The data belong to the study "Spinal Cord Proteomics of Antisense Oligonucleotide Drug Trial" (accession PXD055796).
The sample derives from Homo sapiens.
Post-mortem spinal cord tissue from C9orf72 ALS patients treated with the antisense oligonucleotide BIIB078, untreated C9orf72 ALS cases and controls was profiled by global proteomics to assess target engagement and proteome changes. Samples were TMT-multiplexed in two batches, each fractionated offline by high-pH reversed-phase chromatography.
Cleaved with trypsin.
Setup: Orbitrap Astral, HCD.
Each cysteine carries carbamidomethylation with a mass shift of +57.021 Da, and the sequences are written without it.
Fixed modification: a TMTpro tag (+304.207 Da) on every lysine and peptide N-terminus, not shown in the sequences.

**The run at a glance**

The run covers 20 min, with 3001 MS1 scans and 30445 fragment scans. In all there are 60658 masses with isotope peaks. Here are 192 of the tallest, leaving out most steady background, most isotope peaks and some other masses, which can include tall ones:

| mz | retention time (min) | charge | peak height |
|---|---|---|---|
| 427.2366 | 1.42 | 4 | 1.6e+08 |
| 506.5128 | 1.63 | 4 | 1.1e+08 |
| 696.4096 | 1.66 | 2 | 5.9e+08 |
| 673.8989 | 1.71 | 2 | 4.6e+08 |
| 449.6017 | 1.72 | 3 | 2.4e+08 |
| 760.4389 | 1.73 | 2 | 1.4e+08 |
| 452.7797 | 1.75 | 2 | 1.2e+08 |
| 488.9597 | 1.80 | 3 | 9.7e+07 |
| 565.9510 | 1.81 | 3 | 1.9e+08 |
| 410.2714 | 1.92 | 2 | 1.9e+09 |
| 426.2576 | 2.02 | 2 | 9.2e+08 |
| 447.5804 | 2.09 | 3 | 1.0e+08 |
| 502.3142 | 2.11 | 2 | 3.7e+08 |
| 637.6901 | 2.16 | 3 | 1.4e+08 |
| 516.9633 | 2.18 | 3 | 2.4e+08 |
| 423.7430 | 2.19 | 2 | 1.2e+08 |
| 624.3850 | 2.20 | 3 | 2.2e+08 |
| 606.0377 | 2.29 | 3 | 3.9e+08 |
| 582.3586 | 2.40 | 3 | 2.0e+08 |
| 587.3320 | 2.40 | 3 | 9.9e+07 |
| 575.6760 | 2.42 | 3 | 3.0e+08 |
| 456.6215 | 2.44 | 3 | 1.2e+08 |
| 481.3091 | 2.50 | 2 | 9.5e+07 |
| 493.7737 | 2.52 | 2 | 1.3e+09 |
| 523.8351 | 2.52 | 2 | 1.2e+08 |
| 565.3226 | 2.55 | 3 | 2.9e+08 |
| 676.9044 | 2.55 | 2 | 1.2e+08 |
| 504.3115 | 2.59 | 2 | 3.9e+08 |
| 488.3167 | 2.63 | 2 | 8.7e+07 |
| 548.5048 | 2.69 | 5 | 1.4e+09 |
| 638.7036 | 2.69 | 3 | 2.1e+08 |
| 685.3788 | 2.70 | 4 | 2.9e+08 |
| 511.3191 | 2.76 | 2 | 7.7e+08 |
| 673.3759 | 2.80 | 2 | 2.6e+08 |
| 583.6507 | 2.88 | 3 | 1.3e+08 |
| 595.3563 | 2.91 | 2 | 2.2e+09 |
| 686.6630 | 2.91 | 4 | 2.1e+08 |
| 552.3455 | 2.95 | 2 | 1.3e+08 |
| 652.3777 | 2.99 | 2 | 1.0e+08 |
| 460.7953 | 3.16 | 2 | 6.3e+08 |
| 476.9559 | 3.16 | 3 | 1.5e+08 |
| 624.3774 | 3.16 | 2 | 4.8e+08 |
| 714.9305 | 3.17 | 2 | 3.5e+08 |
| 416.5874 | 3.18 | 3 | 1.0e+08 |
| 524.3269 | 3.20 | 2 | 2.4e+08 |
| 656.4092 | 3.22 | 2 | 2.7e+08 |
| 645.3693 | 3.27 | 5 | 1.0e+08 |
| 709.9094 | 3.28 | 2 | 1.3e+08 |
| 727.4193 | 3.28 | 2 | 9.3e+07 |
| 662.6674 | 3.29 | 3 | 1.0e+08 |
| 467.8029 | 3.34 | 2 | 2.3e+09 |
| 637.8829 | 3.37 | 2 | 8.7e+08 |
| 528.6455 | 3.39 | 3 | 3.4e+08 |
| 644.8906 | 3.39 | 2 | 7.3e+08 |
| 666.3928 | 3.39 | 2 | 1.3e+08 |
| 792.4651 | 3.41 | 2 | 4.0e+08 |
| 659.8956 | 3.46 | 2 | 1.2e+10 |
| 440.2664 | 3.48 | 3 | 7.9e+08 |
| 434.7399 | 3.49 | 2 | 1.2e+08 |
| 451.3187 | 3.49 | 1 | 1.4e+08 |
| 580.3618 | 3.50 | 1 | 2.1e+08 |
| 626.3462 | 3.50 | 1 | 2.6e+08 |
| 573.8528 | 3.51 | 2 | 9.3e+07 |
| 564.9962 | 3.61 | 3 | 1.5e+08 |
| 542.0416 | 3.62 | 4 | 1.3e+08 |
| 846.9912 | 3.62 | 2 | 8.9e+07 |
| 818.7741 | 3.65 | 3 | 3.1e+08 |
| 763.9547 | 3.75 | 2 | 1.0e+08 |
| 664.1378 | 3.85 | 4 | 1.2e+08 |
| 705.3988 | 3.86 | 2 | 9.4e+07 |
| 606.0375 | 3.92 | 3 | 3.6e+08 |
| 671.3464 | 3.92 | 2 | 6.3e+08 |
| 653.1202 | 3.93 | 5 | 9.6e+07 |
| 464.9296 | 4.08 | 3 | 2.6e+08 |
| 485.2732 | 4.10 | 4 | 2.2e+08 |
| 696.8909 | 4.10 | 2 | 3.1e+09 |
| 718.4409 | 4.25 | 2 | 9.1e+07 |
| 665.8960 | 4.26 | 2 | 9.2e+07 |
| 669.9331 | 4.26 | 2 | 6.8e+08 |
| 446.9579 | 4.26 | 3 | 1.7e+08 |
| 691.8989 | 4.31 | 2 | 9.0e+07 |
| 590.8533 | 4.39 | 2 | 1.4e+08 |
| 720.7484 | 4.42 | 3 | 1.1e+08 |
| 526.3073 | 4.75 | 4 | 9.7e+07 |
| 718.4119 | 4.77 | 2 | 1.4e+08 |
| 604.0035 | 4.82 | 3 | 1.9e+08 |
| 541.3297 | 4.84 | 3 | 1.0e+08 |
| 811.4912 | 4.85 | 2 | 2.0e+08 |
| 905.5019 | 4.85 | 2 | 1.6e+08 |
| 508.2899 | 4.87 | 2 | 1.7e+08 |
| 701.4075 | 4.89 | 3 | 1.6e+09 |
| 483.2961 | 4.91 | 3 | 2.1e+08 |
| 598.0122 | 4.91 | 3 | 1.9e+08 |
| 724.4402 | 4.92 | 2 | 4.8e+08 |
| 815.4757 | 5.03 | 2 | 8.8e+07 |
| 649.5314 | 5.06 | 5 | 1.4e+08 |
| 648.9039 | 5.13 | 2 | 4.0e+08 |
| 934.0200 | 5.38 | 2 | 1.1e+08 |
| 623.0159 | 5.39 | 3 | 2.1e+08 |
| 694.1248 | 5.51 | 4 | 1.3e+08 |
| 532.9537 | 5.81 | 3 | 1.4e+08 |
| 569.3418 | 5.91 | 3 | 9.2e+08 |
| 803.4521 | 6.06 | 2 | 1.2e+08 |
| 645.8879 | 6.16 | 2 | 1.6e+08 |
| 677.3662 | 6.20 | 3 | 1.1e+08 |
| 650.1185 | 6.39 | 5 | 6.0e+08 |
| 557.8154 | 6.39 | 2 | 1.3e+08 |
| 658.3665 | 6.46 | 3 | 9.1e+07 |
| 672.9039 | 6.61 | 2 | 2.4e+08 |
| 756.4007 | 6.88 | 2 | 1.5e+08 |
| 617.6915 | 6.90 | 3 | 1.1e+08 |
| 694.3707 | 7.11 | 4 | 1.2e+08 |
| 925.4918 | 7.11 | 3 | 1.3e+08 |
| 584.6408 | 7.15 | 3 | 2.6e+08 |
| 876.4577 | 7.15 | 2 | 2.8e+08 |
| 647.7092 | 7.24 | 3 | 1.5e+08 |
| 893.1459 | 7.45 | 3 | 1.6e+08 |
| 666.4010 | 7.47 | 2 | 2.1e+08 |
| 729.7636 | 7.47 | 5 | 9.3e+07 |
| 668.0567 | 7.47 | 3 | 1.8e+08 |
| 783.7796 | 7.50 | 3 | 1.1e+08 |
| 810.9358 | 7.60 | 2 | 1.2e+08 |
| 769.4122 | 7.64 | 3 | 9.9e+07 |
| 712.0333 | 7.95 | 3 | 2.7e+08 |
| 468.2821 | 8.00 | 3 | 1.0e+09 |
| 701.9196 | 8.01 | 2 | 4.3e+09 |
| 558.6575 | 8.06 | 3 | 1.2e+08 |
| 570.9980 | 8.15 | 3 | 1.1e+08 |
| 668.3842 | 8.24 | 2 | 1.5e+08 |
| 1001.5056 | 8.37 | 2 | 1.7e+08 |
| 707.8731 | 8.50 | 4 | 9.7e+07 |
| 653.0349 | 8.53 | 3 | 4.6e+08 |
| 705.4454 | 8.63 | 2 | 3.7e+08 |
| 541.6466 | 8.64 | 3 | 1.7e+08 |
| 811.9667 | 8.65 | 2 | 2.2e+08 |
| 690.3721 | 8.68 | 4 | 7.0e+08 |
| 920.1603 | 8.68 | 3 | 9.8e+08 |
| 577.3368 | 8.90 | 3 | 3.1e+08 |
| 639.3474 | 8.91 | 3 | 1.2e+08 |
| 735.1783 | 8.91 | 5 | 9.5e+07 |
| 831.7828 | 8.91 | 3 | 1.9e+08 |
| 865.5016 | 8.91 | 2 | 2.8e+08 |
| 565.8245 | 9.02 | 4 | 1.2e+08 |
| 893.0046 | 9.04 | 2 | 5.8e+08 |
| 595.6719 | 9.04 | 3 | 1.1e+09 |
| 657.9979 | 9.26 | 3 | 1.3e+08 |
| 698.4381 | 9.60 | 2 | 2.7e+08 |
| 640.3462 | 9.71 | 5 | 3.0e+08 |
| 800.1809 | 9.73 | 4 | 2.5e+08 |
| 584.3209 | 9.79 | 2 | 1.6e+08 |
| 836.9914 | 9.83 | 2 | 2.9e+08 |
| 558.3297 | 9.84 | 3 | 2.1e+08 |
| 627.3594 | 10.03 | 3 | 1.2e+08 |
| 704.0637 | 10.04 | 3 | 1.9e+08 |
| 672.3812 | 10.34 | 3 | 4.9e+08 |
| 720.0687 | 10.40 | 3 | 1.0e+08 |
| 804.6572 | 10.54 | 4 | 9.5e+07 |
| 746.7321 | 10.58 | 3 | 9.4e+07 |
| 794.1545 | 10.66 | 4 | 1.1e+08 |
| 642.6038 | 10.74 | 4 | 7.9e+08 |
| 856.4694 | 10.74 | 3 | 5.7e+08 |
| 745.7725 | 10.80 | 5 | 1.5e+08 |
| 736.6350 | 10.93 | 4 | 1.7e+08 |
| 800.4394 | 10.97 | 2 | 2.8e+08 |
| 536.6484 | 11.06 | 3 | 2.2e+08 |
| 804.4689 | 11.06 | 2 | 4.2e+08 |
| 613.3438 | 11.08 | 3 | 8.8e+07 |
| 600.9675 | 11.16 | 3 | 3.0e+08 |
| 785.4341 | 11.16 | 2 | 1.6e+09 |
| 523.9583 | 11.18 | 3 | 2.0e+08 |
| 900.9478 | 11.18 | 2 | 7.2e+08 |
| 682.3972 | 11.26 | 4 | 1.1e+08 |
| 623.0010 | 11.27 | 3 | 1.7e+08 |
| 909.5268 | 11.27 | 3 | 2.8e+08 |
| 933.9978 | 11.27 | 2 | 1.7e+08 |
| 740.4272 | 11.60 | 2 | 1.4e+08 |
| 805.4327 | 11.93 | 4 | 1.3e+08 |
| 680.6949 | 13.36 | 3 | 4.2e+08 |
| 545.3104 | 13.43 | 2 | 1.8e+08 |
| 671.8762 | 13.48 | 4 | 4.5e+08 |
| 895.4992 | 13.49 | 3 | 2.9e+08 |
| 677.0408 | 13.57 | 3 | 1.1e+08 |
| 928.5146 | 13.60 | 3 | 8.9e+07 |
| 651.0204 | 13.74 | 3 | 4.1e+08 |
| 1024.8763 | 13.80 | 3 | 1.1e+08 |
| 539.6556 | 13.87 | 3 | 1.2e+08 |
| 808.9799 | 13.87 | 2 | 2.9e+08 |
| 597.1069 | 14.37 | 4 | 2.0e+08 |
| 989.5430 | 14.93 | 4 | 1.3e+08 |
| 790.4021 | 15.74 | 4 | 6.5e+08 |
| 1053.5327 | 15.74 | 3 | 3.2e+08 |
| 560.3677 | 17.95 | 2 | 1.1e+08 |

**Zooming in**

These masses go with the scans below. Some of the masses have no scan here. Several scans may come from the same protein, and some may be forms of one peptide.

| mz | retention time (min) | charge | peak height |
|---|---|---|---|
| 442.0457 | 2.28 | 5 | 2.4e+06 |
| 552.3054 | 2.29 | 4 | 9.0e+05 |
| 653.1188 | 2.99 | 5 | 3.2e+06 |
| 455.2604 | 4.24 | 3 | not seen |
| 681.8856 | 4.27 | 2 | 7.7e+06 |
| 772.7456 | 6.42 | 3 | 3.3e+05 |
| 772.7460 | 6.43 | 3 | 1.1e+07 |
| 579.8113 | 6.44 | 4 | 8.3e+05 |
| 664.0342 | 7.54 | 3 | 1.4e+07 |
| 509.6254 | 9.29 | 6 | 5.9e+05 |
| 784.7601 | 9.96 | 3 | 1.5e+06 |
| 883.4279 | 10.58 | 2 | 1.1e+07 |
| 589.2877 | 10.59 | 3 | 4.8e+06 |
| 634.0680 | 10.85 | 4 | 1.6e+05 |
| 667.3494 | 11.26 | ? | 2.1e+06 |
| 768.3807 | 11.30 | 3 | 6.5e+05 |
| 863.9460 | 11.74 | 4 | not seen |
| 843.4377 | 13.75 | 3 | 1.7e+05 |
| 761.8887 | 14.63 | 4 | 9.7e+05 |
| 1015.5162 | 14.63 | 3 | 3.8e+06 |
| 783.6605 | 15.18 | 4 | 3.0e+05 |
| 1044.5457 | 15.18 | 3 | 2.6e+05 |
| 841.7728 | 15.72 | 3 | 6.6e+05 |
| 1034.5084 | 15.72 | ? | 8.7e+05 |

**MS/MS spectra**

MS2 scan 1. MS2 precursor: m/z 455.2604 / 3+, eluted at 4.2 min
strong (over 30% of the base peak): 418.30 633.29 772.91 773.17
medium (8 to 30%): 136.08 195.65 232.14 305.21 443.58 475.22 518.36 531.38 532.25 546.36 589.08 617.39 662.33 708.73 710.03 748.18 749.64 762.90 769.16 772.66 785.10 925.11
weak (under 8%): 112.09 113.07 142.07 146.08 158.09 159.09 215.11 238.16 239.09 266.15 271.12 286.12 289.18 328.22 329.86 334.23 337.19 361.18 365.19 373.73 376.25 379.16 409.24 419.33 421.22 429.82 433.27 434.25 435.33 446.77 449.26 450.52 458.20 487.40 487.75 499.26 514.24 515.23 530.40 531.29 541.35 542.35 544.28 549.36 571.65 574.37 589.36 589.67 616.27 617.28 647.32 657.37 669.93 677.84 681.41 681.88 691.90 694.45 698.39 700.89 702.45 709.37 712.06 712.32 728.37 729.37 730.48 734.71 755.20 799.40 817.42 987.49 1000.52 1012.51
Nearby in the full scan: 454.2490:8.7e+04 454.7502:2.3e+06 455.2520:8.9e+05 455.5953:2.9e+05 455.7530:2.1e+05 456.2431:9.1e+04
Potential peptides:
- LQALTGNEGR via the M+1 peak (prob. 99%)
Matched peaks:
- y2, 232.14
- y3, 361.18
- y4, 475.22
- y5, 532.25
- y6, 633.29
- y8, 817.42
- b1, 418.30
- b2, 546.36
- b3, 617.39
- b4, 730.48
- y1-NH3, 158.09
- y2-NH3, 215.11
- y4-NH3, 458.20
- y5-H2O, 514.24
- y5-NH3, 515.23
- y6-NH3, 616.27
- y7-H2O, 728.37
- y8-H2O, 799.40
- a2, 518.36
- precursor-NH3^3+, 449.26
- imm(R-NH3), 112.09
- whole tag, 305.21
- y6-NH3 M+1, 617.28
- y7-H2O M+1, 729.37

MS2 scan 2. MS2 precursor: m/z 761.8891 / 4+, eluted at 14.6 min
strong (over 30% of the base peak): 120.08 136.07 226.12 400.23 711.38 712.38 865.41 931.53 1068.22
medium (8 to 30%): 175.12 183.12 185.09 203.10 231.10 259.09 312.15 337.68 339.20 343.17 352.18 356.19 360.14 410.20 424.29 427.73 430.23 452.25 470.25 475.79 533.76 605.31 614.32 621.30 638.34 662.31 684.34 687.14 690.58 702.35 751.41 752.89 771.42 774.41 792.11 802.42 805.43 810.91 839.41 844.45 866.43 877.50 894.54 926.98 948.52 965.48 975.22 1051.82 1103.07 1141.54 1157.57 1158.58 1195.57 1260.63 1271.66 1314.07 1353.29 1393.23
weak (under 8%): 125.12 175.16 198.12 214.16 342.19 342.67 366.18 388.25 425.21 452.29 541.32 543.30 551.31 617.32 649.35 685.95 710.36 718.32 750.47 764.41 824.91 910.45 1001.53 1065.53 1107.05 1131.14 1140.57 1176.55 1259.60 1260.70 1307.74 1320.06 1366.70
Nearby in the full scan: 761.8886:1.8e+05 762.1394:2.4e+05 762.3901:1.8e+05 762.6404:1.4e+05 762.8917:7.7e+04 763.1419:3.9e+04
Potential peptides:
- M(+15.99)YSYVTEELPQLINANFPVDPQR (prob. 90%)
Matched peaks:
- y1, 175.12
- y3, 400.23
- y5, 614.32
- y6, 711.38
- y6^2+, 356.19
- y10, 1157.57
- b1, 452.25
- b3, 702.35
- b4, 865.41
- b6, 1065.53
- y12-NH3, 1366.70
- b2-CH4SO, 551.31
- b3-CH4SO, 638.34
- b3-H2O, 684.34
- b6-CH4SO, 1001.53
- b7-H2O, 1176.55
- internal-PVD, 312.15
- internal-LPQ, 339.20
- internal-TEE, 360.14
- internal-LPQL, 452.29
- imm(F), 120.08
- imm(Y), 136.07
- y10 M+1, 1158.58

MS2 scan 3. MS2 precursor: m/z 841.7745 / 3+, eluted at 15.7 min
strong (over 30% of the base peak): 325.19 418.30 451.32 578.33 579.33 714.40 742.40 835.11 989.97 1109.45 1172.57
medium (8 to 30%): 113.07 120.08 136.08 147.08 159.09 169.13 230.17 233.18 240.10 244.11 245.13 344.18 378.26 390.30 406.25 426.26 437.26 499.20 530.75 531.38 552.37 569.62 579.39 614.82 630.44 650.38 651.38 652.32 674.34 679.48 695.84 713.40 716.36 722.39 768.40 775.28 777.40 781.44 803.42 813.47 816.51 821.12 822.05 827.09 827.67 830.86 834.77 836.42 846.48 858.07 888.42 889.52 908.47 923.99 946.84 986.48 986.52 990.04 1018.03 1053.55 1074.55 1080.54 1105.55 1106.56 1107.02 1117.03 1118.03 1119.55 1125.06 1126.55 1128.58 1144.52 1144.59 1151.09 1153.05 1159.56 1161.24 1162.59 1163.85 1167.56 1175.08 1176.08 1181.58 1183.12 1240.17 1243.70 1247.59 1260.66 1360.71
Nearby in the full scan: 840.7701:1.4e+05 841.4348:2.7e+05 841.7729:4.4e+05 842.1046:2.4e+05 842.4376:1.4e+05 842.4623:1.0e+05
Potential peptides: unidentified

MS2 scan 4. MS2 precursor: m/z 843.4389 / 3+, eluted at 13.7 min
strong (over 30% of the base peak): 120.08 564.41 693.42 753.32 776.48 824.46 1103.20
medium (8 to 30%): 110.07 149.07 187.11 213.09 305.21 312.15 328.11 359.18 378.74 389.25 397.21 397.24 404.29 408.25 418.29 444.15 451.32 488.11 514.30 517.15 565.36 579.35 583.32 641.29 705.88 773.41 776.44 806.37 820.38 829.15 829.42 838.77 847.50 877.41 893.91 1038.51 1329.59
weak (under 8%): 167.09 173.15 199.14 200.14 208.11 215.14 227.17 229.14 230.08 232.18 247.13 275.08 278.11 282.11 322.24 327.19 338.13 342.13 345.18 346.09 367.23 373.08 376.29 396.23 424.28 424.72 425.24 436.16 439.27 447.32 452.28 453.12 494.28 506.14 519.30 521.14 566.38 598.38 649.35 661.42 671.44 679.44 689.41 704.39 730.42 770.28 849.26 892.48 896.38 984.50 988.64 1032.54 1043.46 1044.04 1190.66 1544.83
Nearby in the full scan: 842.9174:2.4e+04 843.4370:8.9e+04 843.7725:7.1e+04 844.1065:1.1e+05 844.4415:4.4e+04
Potential peptides:
- FLQMCNDDPDVLPDLK (prob. 99%)
Matched peaks:
- y1, 451.32
- y2, 564.41
- y3, 679.44
- y4, 776.48
- y6, 988.64
- y11, 1544.83
- b1, 452.28
- b2, 565.36
- b3, 693.42
- b4, 824.46
- b5, 984.50
- y3-H2O, 661.42
- a1, 424.28
- internal-PDV, 312.15
- internal-DDP, 328.11
- internal-PDVL, 425.24
- imm(F), 120.08
- whole tag, 305.21

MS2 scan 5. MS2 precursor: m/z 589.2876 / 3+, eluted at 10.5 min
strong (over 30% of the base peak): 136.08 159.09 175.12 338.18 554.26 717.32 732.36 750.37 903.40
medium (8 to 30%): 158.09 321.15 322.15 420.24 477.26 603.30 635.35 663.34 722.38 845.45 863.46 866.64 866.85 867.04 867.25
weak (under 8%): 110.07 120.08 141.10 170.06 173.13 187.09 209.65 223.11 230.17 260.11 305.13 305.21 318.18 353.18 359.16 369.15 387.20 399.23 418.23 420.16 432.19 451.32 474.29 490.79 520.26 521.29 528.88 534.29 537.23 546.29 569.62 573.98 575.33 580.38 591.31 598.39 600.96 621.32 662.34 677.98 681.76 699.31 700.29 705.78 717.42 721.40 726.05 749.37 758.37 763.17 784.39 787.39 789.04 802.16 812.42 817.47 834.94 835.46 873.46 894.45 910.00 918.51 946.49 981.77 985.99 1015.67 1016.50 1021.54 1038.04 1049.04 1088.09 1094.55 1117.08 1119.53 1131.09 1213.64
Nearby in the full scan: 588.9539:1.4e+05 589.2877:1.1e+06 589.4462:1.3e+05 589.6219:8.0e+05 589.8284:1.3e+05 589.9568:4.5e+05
Potential peptides:
- DGWSLWYSEYR (prob. 99%)
Matched peaks:
- y1, 175.12
- y2, 338.18
- y4, 554.26
- y5, 717.32
- y5^2+, 359.16
- y6, 903.40
- b1, 420.24
- b2, 477.26
- b3, 663.34
- b4, 750.37
- b5, 863.46
- y1-NH3, 158.09
- y2-NH3, 321.15
- y4-NH3, 537.23
- y5-H2O, 699.31
- y5-NH3, 700.29
- b4-H2O, 732.36
- b5-H2O, 845.45
- a3, 635.35
- a4, 722.38
- a5, 835.46
- internal-WSL, 387.20
- imm(Y), 136.08
- imm(W), 159.09
- whole tag, 305.21

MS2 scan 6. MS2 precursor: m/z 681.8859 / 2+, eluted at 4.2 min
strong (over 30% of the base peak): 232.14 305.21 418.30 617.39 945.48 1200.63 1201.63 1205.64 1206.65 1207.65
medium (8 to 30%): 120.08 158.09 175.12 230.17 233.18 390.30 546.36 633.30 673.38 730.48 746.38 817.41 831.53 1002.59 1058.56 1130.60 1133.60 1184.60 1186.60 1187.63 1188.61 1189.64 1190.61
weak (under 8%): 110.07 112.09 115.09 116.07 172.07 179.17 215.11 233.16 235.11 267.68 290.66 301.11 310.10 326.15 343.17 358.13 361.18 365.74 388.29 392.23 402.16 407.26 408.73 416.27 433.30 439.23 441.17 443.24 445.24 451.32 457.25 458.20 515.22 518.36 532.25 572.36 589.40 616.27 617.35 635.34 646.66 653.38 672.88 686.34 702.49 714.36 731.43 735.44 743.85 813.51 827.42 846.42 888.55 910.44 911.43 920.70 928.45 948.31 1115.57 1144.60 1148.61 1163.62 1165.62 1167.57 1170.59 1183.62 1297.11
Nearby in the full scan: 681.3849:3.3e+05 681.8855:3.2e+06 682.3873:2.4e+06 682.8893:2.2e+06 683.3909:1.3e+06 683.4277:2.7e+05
Potential peptides:
- LQALTGNEGR (prob. 99%)
Matched peaks:
- y1, 175.12
- y2, 232.14
- y3, 361.18
- y5, 532.25
- y6, 633.30
- y7, 746.38
- y8, 817.41
- y9, 945.48
- b1, 418.30
- b2, 546.36
- b3, 617.39
- b4, 730.48
- b5, 831.53
- b6, 888.55
- b7, 1002.59
- y1-NH3, 158.09
- y2-NH3, 215.11
- y3-H2O, 343.17
- y4-NH3, 458.20
- y5-NH3, 515.22
- y6-NH3, 616.27
- y9-NH3, 928.45
- b5-H2O, 813.51
- a1, 390.30
- a2, 518.36
- a3, 589.40
- a4, 702.49
- precursor-H2O^2+, 672.88
- internal-GNE, 301.11
- internal-GNEG, 358.13
- internal-TGNE, 402.16
- imm(R-NH3), 112.09
- whole tag, 305.21
- precursor-H2O^2+ M+1, 673.38

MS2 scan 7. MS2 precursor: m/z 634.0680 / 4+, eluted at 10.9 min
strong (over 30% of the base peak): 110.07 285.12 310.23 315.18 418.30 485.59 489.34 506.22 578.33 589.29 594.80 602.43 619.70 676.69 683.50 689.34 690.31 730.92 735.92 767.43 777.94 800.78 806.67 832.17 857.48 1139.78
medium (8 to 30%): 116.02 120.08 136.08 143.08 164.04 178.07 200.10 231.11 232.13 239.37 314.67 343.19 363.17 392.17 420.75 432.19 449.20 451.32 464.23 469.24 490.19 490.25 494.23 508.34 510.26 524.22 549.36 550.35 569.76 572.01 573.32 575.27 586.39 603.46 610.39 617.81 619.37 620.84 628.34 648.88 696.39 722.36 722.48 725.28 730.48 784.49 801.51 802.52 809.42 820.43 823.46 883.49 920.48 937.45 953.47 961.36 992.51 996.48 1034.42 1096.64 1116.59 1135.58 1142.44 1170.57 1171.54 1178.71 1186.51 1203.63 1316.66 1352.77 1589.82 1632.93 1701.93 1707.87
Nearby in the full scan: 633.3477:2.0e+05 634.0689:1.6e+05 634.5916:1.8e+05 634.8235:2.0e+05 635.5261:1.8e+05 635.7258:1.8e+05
Potential peptides:
- LAIQAYGASIVYCEPSDESR (prob. 90%)
Matched peaks:
- y4, 506.22
- y6, 690.31
- y8^2+, 490.19
- y9, 1142.44
- b1, 418.30
- b2, 489.34
- b3, 602.43
- b4, 730.48
- b5, 801.51
- y8-H2O, 961.36
- b5-NH3, 784.49
- imm(Y), 136.08
- b5 M+1, 802.52

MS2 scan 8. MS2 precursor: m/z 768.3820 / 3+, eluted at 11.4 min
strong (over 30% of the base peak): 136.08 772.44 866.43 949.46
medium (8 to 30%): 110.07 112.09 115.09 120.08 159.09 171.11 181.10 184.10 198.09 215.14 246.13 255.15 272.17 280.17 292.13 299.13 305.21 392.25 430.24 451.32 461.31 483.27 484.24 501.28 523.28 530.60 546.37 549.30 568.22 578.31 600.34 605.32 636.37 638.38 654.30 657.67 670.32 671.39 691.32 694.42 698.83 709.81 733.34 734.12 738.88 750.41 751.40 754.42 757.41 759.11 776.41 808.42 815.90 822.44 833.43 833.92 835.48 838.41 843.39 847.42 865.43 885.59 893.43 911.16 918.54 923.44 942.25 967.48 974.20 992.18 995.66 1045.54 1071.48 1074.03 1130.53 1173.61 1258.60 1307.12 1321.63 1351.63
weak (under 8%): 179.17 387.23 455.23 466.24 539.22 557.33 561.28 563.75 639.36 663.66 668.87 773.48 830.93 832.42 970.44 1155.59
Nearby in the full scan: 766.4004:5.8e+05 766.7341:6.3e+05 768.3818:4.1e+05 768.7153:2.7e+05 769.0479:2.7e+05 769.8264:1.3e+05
Potential peptides:
- SMIDDTYQCLTAVAGTPR (prob. 99%)
Matched peaks:
- y2, 272.17
- y4, 430.24
- y5, 501.28
- y6, 600.34
- y7, 671.39
- y8, 772.44
- y10, 1045.54
- y11, 1173.61
- b1, 392.25
- b2, 523.28
- b3, 636.37
- b4, 751.40
- b5, 866.43
- b6, 967.48
- b7, 1130.53
- b8, 1258.60
- y2-NH3, 255.15
- y5-H2O, 483.27
- y8-H2O, 754.42
- y11-H2O, 1155.59
- y11-H2O^2+, 578.31
- b6-H2O, 949.46
- imm(R-NH3), 112.09
- imm(Y), 136.08
- whole tag, 305.21

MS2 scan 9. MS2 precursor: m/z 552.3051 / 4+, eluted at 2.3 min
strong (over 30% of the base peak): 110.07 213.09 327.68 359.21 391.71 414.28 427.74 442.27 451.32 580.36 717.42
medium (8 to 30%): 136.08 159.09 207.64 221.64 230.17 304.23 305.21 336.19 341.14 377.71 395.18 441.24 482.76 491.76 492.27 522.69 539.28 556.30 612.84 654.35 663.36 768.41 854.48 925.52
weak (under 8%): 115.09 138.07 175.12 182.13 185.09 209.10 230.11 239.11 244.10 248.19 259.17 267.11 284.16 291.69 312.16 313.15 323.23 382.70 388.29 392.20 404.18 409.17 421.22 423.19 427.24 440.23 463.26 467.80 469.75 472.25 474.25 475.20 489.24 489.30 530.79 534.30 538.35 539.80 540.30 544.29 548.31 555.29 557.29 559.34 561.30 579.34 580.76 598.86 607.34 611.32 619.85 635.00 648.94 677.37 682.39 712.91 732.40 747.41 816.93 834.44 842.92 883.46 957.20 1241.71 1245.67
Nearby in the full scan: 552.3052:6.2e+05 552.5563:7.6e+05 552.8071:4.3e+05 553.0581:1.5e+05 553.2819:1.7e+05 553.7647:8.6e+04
Potential peptides:
- HPDQVTLWAHHEK (prob. 99%)
Matched peaks:
- y1, 451.32
- y2, 580.36
- y3, 717.42
- y3^2+, 359.21
- y4, 854.48
- y4^2+, 427.74
- y5, 925.52
- y5^2+, 463.26
- y6^2+, 556.30
- y7^2+, 612.84
- y8^2+, 663.36
- y9^2+, 712.91
- y11^2+, 834.44
- b1, 442.27
- b1^2+, 221.64
- b3, 654.35
- b3^2+, 327.68
- b4^2+, 391.71
- b5^2+, 441.24
- b6^2+, 491.76
- b7^2+, 548.31
- y10-NH3^2+, 768.41
- b4-H2O^2+, 382.70
- b6-H2O^2+, 482.76
- b7-NH3^2+, 539.80
- a1, 414.28
- internal-PD-CO, 185.09
- internal-AH, 209.10
- internal-PD, 213.09
- internal-HE-CO, 239.11
- internal-HE, 267.11
- internal-PDQ, 341.14
- internal-WAH, 395.18
- internal-TLWA, 472.25
- internal-AHHE, 475.20
- imm(H), 110.07
- imm(W), 159.09
- whole tag, 305.21

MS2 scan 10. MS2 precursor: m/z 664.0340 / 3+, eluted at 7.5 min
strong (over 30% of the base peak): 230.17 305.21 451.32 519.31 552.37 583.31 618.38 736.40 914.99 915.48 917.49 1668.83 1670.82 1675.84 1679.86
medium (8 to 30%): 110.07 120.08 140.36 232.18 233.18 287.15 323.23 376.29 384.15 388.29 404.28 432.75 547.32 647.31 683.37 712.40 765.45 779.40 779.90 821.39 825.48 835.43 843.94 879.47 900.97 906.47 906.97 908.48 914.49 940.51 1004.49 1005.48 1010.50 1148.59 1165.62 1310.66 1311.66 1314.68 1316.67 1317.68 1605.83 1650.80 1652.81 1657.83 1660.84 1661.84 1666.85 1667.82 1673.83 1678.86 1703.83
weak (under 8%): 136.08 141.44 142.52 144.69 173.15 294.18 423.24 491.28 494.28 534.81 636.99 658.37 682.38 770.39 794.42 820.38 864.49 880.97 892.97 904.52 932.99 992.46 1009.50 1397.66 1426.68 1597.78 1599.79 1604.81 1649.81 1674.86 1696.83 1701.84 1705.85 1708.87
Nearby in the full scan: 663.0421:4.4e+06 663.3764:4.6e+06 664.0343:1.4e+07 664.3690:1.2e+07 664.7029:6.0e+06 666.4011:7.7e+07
Potential peptides:
- VDVFREDLCTK (prob. 99%)
Matched peaks:
- y1, 451.32
- y2, 552.37
- y3, 712.40
- y4, 825.48
- y5, 940.51
- y9^2+, 736.40
- b1, 404.28
- b2, 519.31
- b3, 618.38
- b4, 765.45
- b7, 1165.62
- b7^2+, 583.31
- b10^2+, 770.39
- b5-NH3, 904.52
- b7-NH3, 1148.59
- a1, 376.29
- imm(F), 120.08
- whole tag, 305.21

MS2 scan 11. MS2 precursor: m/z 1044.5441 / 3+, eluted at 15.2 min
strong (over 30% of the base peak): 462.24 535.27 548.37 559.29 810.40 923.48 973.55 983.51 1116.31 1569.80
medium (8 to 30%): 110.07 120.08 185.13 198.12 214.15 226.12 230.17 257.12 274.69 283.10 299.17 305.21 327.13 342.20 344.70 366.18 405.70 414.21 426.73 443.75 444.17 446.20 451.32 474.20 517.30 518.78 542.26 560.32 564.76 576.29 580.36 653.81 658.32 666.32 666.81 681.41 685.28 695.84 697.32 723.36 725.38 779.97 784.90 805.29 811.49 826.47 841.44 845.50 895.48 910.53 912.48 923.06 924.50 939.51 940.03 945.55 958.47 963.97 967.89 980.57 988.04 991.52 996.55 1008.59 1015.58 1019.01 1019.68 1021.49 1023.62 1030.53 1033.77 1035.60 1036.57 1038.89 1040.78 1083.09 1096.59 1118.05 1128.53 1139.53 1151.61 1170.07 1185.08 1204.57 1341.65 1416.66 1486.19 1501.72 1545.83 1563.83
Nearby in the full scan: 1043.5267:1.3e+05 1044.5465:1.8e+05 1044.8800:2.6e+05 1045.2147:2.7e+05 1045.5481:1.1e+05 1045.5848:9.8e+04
Potential peptides:
- DDQFLLDGQLLPDNFIAACTEK (prob. 99%)
Matched peaks:
- y1, 451.32
- y2, 580.36
- y3, 681.41
- y4, 841.44
- y5, 912.48
- y6, 983.51
- y7, 1096.59
- y11, 1569.80
- b2, 535.27
- b4, 810.40
- b5, 923.48
- b6, 1036.57
- b11-NH3, 1545.83
- a5, 895.48
- precursor-NH3^3+, 1038.89
- internal-GQL, 299.17
- internal-PDN, 327.13
- internal-LLD, 342.20
- internal-PDNF, 474.20
- internal-PDNFIA, 658.32
- imm(F), 120.08
- whole tag, 305.21

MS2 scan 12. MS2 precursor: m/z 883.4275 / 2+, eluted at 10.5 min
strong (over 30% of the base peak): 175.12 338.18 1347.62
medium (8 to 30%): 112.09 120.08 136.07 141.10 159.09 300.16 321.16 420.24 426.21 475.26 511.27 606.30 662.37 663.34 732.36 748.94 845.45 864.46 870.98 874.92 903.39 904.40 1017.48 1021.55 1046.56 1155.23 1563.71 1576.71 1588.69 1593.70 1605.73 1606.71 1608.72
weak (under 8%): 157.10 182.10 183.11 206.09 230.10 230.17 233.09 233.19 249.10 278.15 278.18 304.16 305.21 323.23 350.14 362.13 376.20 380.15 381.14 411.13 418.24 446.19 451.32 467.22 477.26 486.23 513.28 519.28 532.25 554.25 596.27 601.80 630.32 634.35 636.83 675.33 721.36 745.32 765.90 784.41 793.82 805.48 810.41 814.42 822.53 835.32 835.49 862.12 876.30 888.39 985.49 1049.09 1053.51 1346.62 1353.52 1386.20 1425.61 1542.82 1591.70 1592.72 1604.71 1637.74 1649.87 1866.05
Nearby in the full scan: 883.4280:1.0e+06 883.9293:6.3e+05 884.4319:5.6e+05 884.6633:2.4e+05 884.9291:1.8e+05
Same neutral mass as scan 5, at another charge and at about the same time. Shared peaks include scan 5's b1, b2, b3, y1, y2, y4 and y6.
Potential peptides:
- DGWSLWYSEYR (prob. 99%)
Matched peaks:
- y1, 175.12
- y2, 338.18
- y3, 467.22
- y4, 554.25
- y6, 903.39
- y10, 1346.62
- b1, 420.24
- b2, 477.26
- b3, 663.34
- y2-NH3, 321.16
- b4-H2O, 732.36
- b5-H2O, 845.45
- precursor-NH3^2+, 874.92
- internal-YSE-H2O, 362.13
- internal-YSE, 380.15
- imm(R-NH3), 112.09
- imm(Y), 136.07
- imm(W), 159.09
- whole tag, 305.21

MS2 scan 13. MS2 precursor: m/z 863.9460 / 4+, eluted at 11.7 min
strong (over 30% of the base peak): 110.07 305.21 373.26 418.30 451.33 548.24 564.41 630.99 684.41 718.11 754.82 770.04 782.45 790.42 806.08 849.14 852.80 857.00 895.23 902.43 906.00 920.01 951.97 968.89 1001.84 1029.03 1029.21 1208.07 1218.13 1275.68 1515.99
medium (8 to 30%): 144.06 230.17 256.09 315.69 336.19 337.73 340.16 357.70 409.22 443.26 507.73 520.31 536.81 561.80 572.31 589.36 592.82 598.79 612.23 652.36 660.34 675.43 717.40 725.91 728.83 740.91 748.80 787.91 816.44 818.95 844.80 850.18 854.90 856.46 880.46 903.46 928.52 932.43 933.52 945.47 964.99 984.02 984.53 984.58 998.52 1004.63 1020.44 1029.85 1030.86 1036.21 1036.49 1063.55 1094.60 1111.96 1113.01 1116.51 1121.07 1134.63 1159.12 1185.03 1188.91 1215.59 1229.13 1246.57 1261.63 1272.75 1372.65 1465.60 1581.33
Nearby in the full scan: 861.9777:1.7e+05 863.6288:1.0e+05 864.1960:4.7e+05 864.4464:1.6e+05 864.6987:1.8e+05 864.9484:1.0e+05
Potential peptides:
- LGNLQTLDLSHNDIEASDCCSLQLK (prob. 90%)
Matched peaks:
- y1, 451.33
- y2, 564.41
- y19^2+, 1261.63
- b1, 418.30
- b3, 589.36
- b9, 1272.75
- b14^2+, 920.01
- b15^2+, 984.53
- b17^2+, 1063.55
- b18^2+, 1121.07
- y3-NH3, 675.43
- b22-NH3^2+, 1372.65
- imm(H), 110.07
- whole tag, 305.21

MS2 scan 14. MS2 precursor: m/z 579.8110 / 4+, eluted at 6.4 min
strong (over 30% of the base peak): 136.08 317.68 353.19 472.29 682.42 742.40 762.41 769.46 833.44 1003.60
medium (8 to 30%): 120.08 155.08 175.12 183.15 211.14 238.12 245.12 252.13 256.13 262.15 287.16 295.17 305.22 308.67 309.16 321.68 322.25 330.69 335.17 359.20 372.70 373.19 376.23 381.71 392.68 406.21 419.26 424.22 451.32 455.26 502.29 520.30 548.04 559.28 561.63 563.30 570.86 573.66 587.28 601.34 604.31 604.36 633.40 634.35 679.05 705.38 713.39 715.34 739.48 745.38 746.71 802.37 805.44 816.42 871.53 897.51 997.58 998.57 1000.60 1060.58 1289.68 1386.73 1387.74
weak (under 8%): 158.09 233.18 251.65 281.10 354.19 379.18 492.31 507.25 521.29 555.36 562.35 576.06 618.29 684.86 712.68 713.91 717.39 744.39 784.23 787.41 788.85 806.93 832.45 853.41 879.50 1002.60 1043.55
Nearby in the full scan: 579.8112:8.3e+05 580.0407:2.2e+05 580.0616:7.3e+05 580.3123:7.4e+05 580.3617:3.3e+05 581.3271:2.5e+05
Potential peptides:
- NTNAGAPPGTAYQSPLPLSR (prob. 99%)
Matched peaks:
- y1, 175.12
- y2, 262.15
- y4, 472.29
- y6, 682.42
- y7, 769.46
- y8, 897.51
- y9, 1060.58
- y12, 1289.68
- y13, 1386.73
- y14^2+, 742.40
- b1, 419.26
- b2, 520.30
- b3, 634.35
- b4, 705.38
- b5, 762.41
- b6, 833.44
- y1-NH3, 158.09
- y2-NH3, 245.12
- y4-NH3, 455.26
- y7-H2O^2+, 376.23
- y8-H2O, 879.50
- y9-NH3, 1043.55
- y13-H2O^2+, 684.86
- b2-H2O, 502.29
- b5-H2O, 744.39
- b5-NH3, 745.38
- b6-NH3, 816.42
- a2, 492.31
- a6, 805.44
- internal-PG, 155.08
- internal-PL-CO, 183.15
- internal-PL, 211.14
- internal-PGT-H2O, 238.12
- internal-PPG, 252.13
- internal-PGT, 256.13
- internal-PPGTA, 424.22
- internal-PPGTAY, 587.28
- internal-PGTAYQ, 618.29
- imm(Y), 136.08
- y13 M+1, 1387.74

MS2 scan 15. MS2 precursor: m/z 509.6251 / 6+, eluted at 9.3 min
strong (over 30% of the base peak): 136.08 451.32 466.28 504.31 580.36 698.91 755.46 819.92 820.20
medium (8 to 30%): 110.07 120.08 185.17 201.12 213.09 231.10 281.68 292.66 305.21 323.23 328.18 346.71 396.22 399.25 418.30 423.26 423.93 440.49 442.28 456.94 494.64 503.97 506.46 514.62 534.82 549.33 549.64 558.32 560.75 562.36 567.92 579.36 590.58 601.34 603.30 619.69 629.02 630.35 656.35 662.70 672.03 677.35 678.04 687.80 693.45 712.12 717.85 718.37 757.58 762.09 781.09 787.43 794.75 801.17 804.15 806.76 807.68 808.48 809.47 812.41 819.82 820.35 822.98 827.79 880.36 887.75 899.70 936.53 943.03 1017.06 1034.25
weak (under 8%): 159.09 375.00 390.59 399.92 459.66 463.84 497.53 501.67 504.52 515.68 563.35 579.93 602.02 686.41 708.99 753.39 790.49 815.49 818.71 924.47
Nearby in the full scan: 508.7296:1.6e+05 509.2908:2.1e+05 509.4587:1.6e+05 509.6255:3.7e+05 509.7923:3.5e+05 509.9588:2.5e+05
Potential peptides: no confident match

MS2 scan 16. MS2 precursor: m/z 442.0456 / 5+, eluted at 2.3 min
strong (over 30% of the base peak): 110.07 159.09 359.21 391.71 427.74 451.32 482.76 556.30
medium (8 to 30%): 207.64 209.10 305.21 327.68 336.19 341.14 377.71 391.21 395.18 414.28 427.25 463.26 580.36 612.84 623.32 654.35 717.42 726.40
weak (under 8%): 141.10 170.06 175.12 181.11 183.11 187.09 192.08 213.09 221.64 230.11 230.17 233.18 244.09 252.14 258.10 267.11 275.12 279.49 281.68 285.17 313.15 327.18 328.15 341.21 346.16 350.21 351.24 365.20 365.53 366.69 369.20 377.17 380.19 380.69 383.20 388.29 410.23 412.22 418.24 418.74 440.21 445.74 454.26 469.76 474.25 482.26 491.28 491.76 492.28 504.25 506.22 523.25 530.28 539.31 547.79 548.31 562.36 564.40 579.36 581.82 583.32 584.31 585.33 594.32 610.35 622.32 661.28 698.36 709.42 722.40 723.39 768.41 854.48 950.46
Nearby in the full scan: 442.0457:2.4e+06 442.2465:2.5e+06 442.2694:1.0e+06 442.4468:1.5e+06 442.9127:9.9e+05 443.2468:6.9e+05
The same neutral mass as scan 9, at another charge and at about the same time. Shared peaks include scan 9's y2, y3, y3^2+, y4, y4^2+, y5^2+, y6^2+ and y7^2+.
Potential peptides:
- HPDQVTLWAHHEK (prob. 99%)
Matched peaks:
- y1, 451.32
- y2, 580.36
- y3, 717.42
- y3^2+, 359.21
- y4, 854.48
- y4^2+, 427.74
- y5^2+, 463.26
- y6^2+, 556.30
- y7^2+, 612.84
- b1^2+, 221.64
- b3, 654.35
- b3^2+, 327.68
- b4^2+, 391.71
- b6^2+, 491.76
- b7^2+, 548.31
- y2-H2O, 562.36
- y2-H2O^2+, 281.68
- y3-H2O^2+, 350.21
- y4-H2O^2+, 418.74
- y5-H2O^2+, 454.26
- y6-NH3^2+, 547.79
- y10-NH3^2+, 768.41
- b4-NH3^2+, 383.20
- b6-H2O^2+, 482.76
- a1, 414.28
- internal-AH-CO, 181.11
- internal-AH, 209.10
- internal-PD, 213.09
- internal-DQ, 244.09
- internal-HE, 267.11
- internal-HH, 275.12
- internal-PDQ, 341.14
- internal-AHH, 346.16
- internal-WAH, 395.18
- internal-PDQV, 440.21
- imm(H), 110.07
- imm(W), 159.09
- whole tag, 305.21

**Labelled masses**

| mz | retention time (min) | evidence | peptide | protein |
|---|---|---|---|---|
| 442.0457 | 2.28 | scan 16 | HPDQVTLWAHHEK | PLD2 |
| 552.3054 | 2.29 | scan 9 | HPDQVTLWAHHEK | PLD2 |
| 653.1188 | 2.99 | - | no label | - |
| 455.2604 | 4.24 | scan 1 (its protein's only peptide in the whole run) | LQALTGNEGR via the M+1 peak | CIAPIN1 (rests on one peptide) |
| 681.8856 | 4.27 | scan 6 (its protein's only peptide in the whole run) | LQALTGNEGR | CIAPIN1 (rests on one peptide) |
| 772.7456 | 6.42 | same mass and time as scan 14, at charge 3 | NTNAGAPPGTAYQSPLPLSR | OGDH |
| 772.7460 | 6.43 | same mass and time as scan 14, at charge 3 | NTNAGAPPGTAYQSPLPLSR | OGDH |
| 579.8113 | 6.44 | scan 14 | NTNAGAPPGTAYQSPLPLSR | OGDH |
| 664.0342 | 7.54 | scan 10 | VDVFREDLCTK | PSME1 |
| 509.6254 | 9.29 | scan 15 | no label | - |
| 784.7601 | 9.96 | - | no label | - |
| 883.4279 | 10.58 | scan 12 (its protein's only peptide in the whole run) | DGWSLWYSEYR | EEF1G (rests on one peptide) |
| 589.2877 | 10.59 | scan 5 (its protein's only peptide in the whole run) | DGWSLWYSEYR | EEF1G (rests on one peptide) |
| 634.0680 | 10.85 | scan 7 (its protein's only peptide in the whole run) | LAIQAYGASIVYCEPSDESR | SRR (rests on one peptide) |
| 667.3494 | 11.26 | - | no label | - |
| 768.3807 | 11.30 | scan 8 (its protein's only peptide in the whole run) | SMIDDTYQCLTAVAGTPR | NCDN (rests on one peptide) |
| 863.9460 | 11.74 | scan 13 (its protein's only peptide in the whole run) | LGNLQTLDLSHNDIEASDCCSLQLK | CD180 (rests on one peptide) |
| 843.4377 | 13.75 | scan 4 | FLQMCNDDPDVLPDLK | OGDH |
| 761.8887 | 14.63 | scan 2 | M(+15.99)YSYVTEELPQLINANFPVDPQR | ESD |
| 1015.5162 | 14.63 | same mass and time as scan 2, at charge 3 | M(+15.99)YSYVTEELPQLINANFPVDPQR | ESD |
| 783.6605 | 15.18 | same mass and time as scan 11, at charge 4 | DDQFLLDGQLLPDNFIAACTEK | ESD |
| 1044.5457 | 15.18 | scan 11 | DDQFLLDGQLLPDNFIAACTEK | ESD |
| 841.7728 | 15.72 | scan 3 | no label | - |
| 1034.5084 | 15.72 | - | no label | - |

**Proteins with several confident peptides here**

- Scans 2 and 11: 2 peptides of S-formylglutathione hydrolase (ESD, P10768). These scans cover residues 120-142 and 225-246 of its 282 residues.
- Scans 4 and 14: 2 peptides of 2-oxoglutarate dehydrogenase complex component E1 (OGDH, Q02218). These scans cover residues 82-101 and 798-813 of its 1023 residues.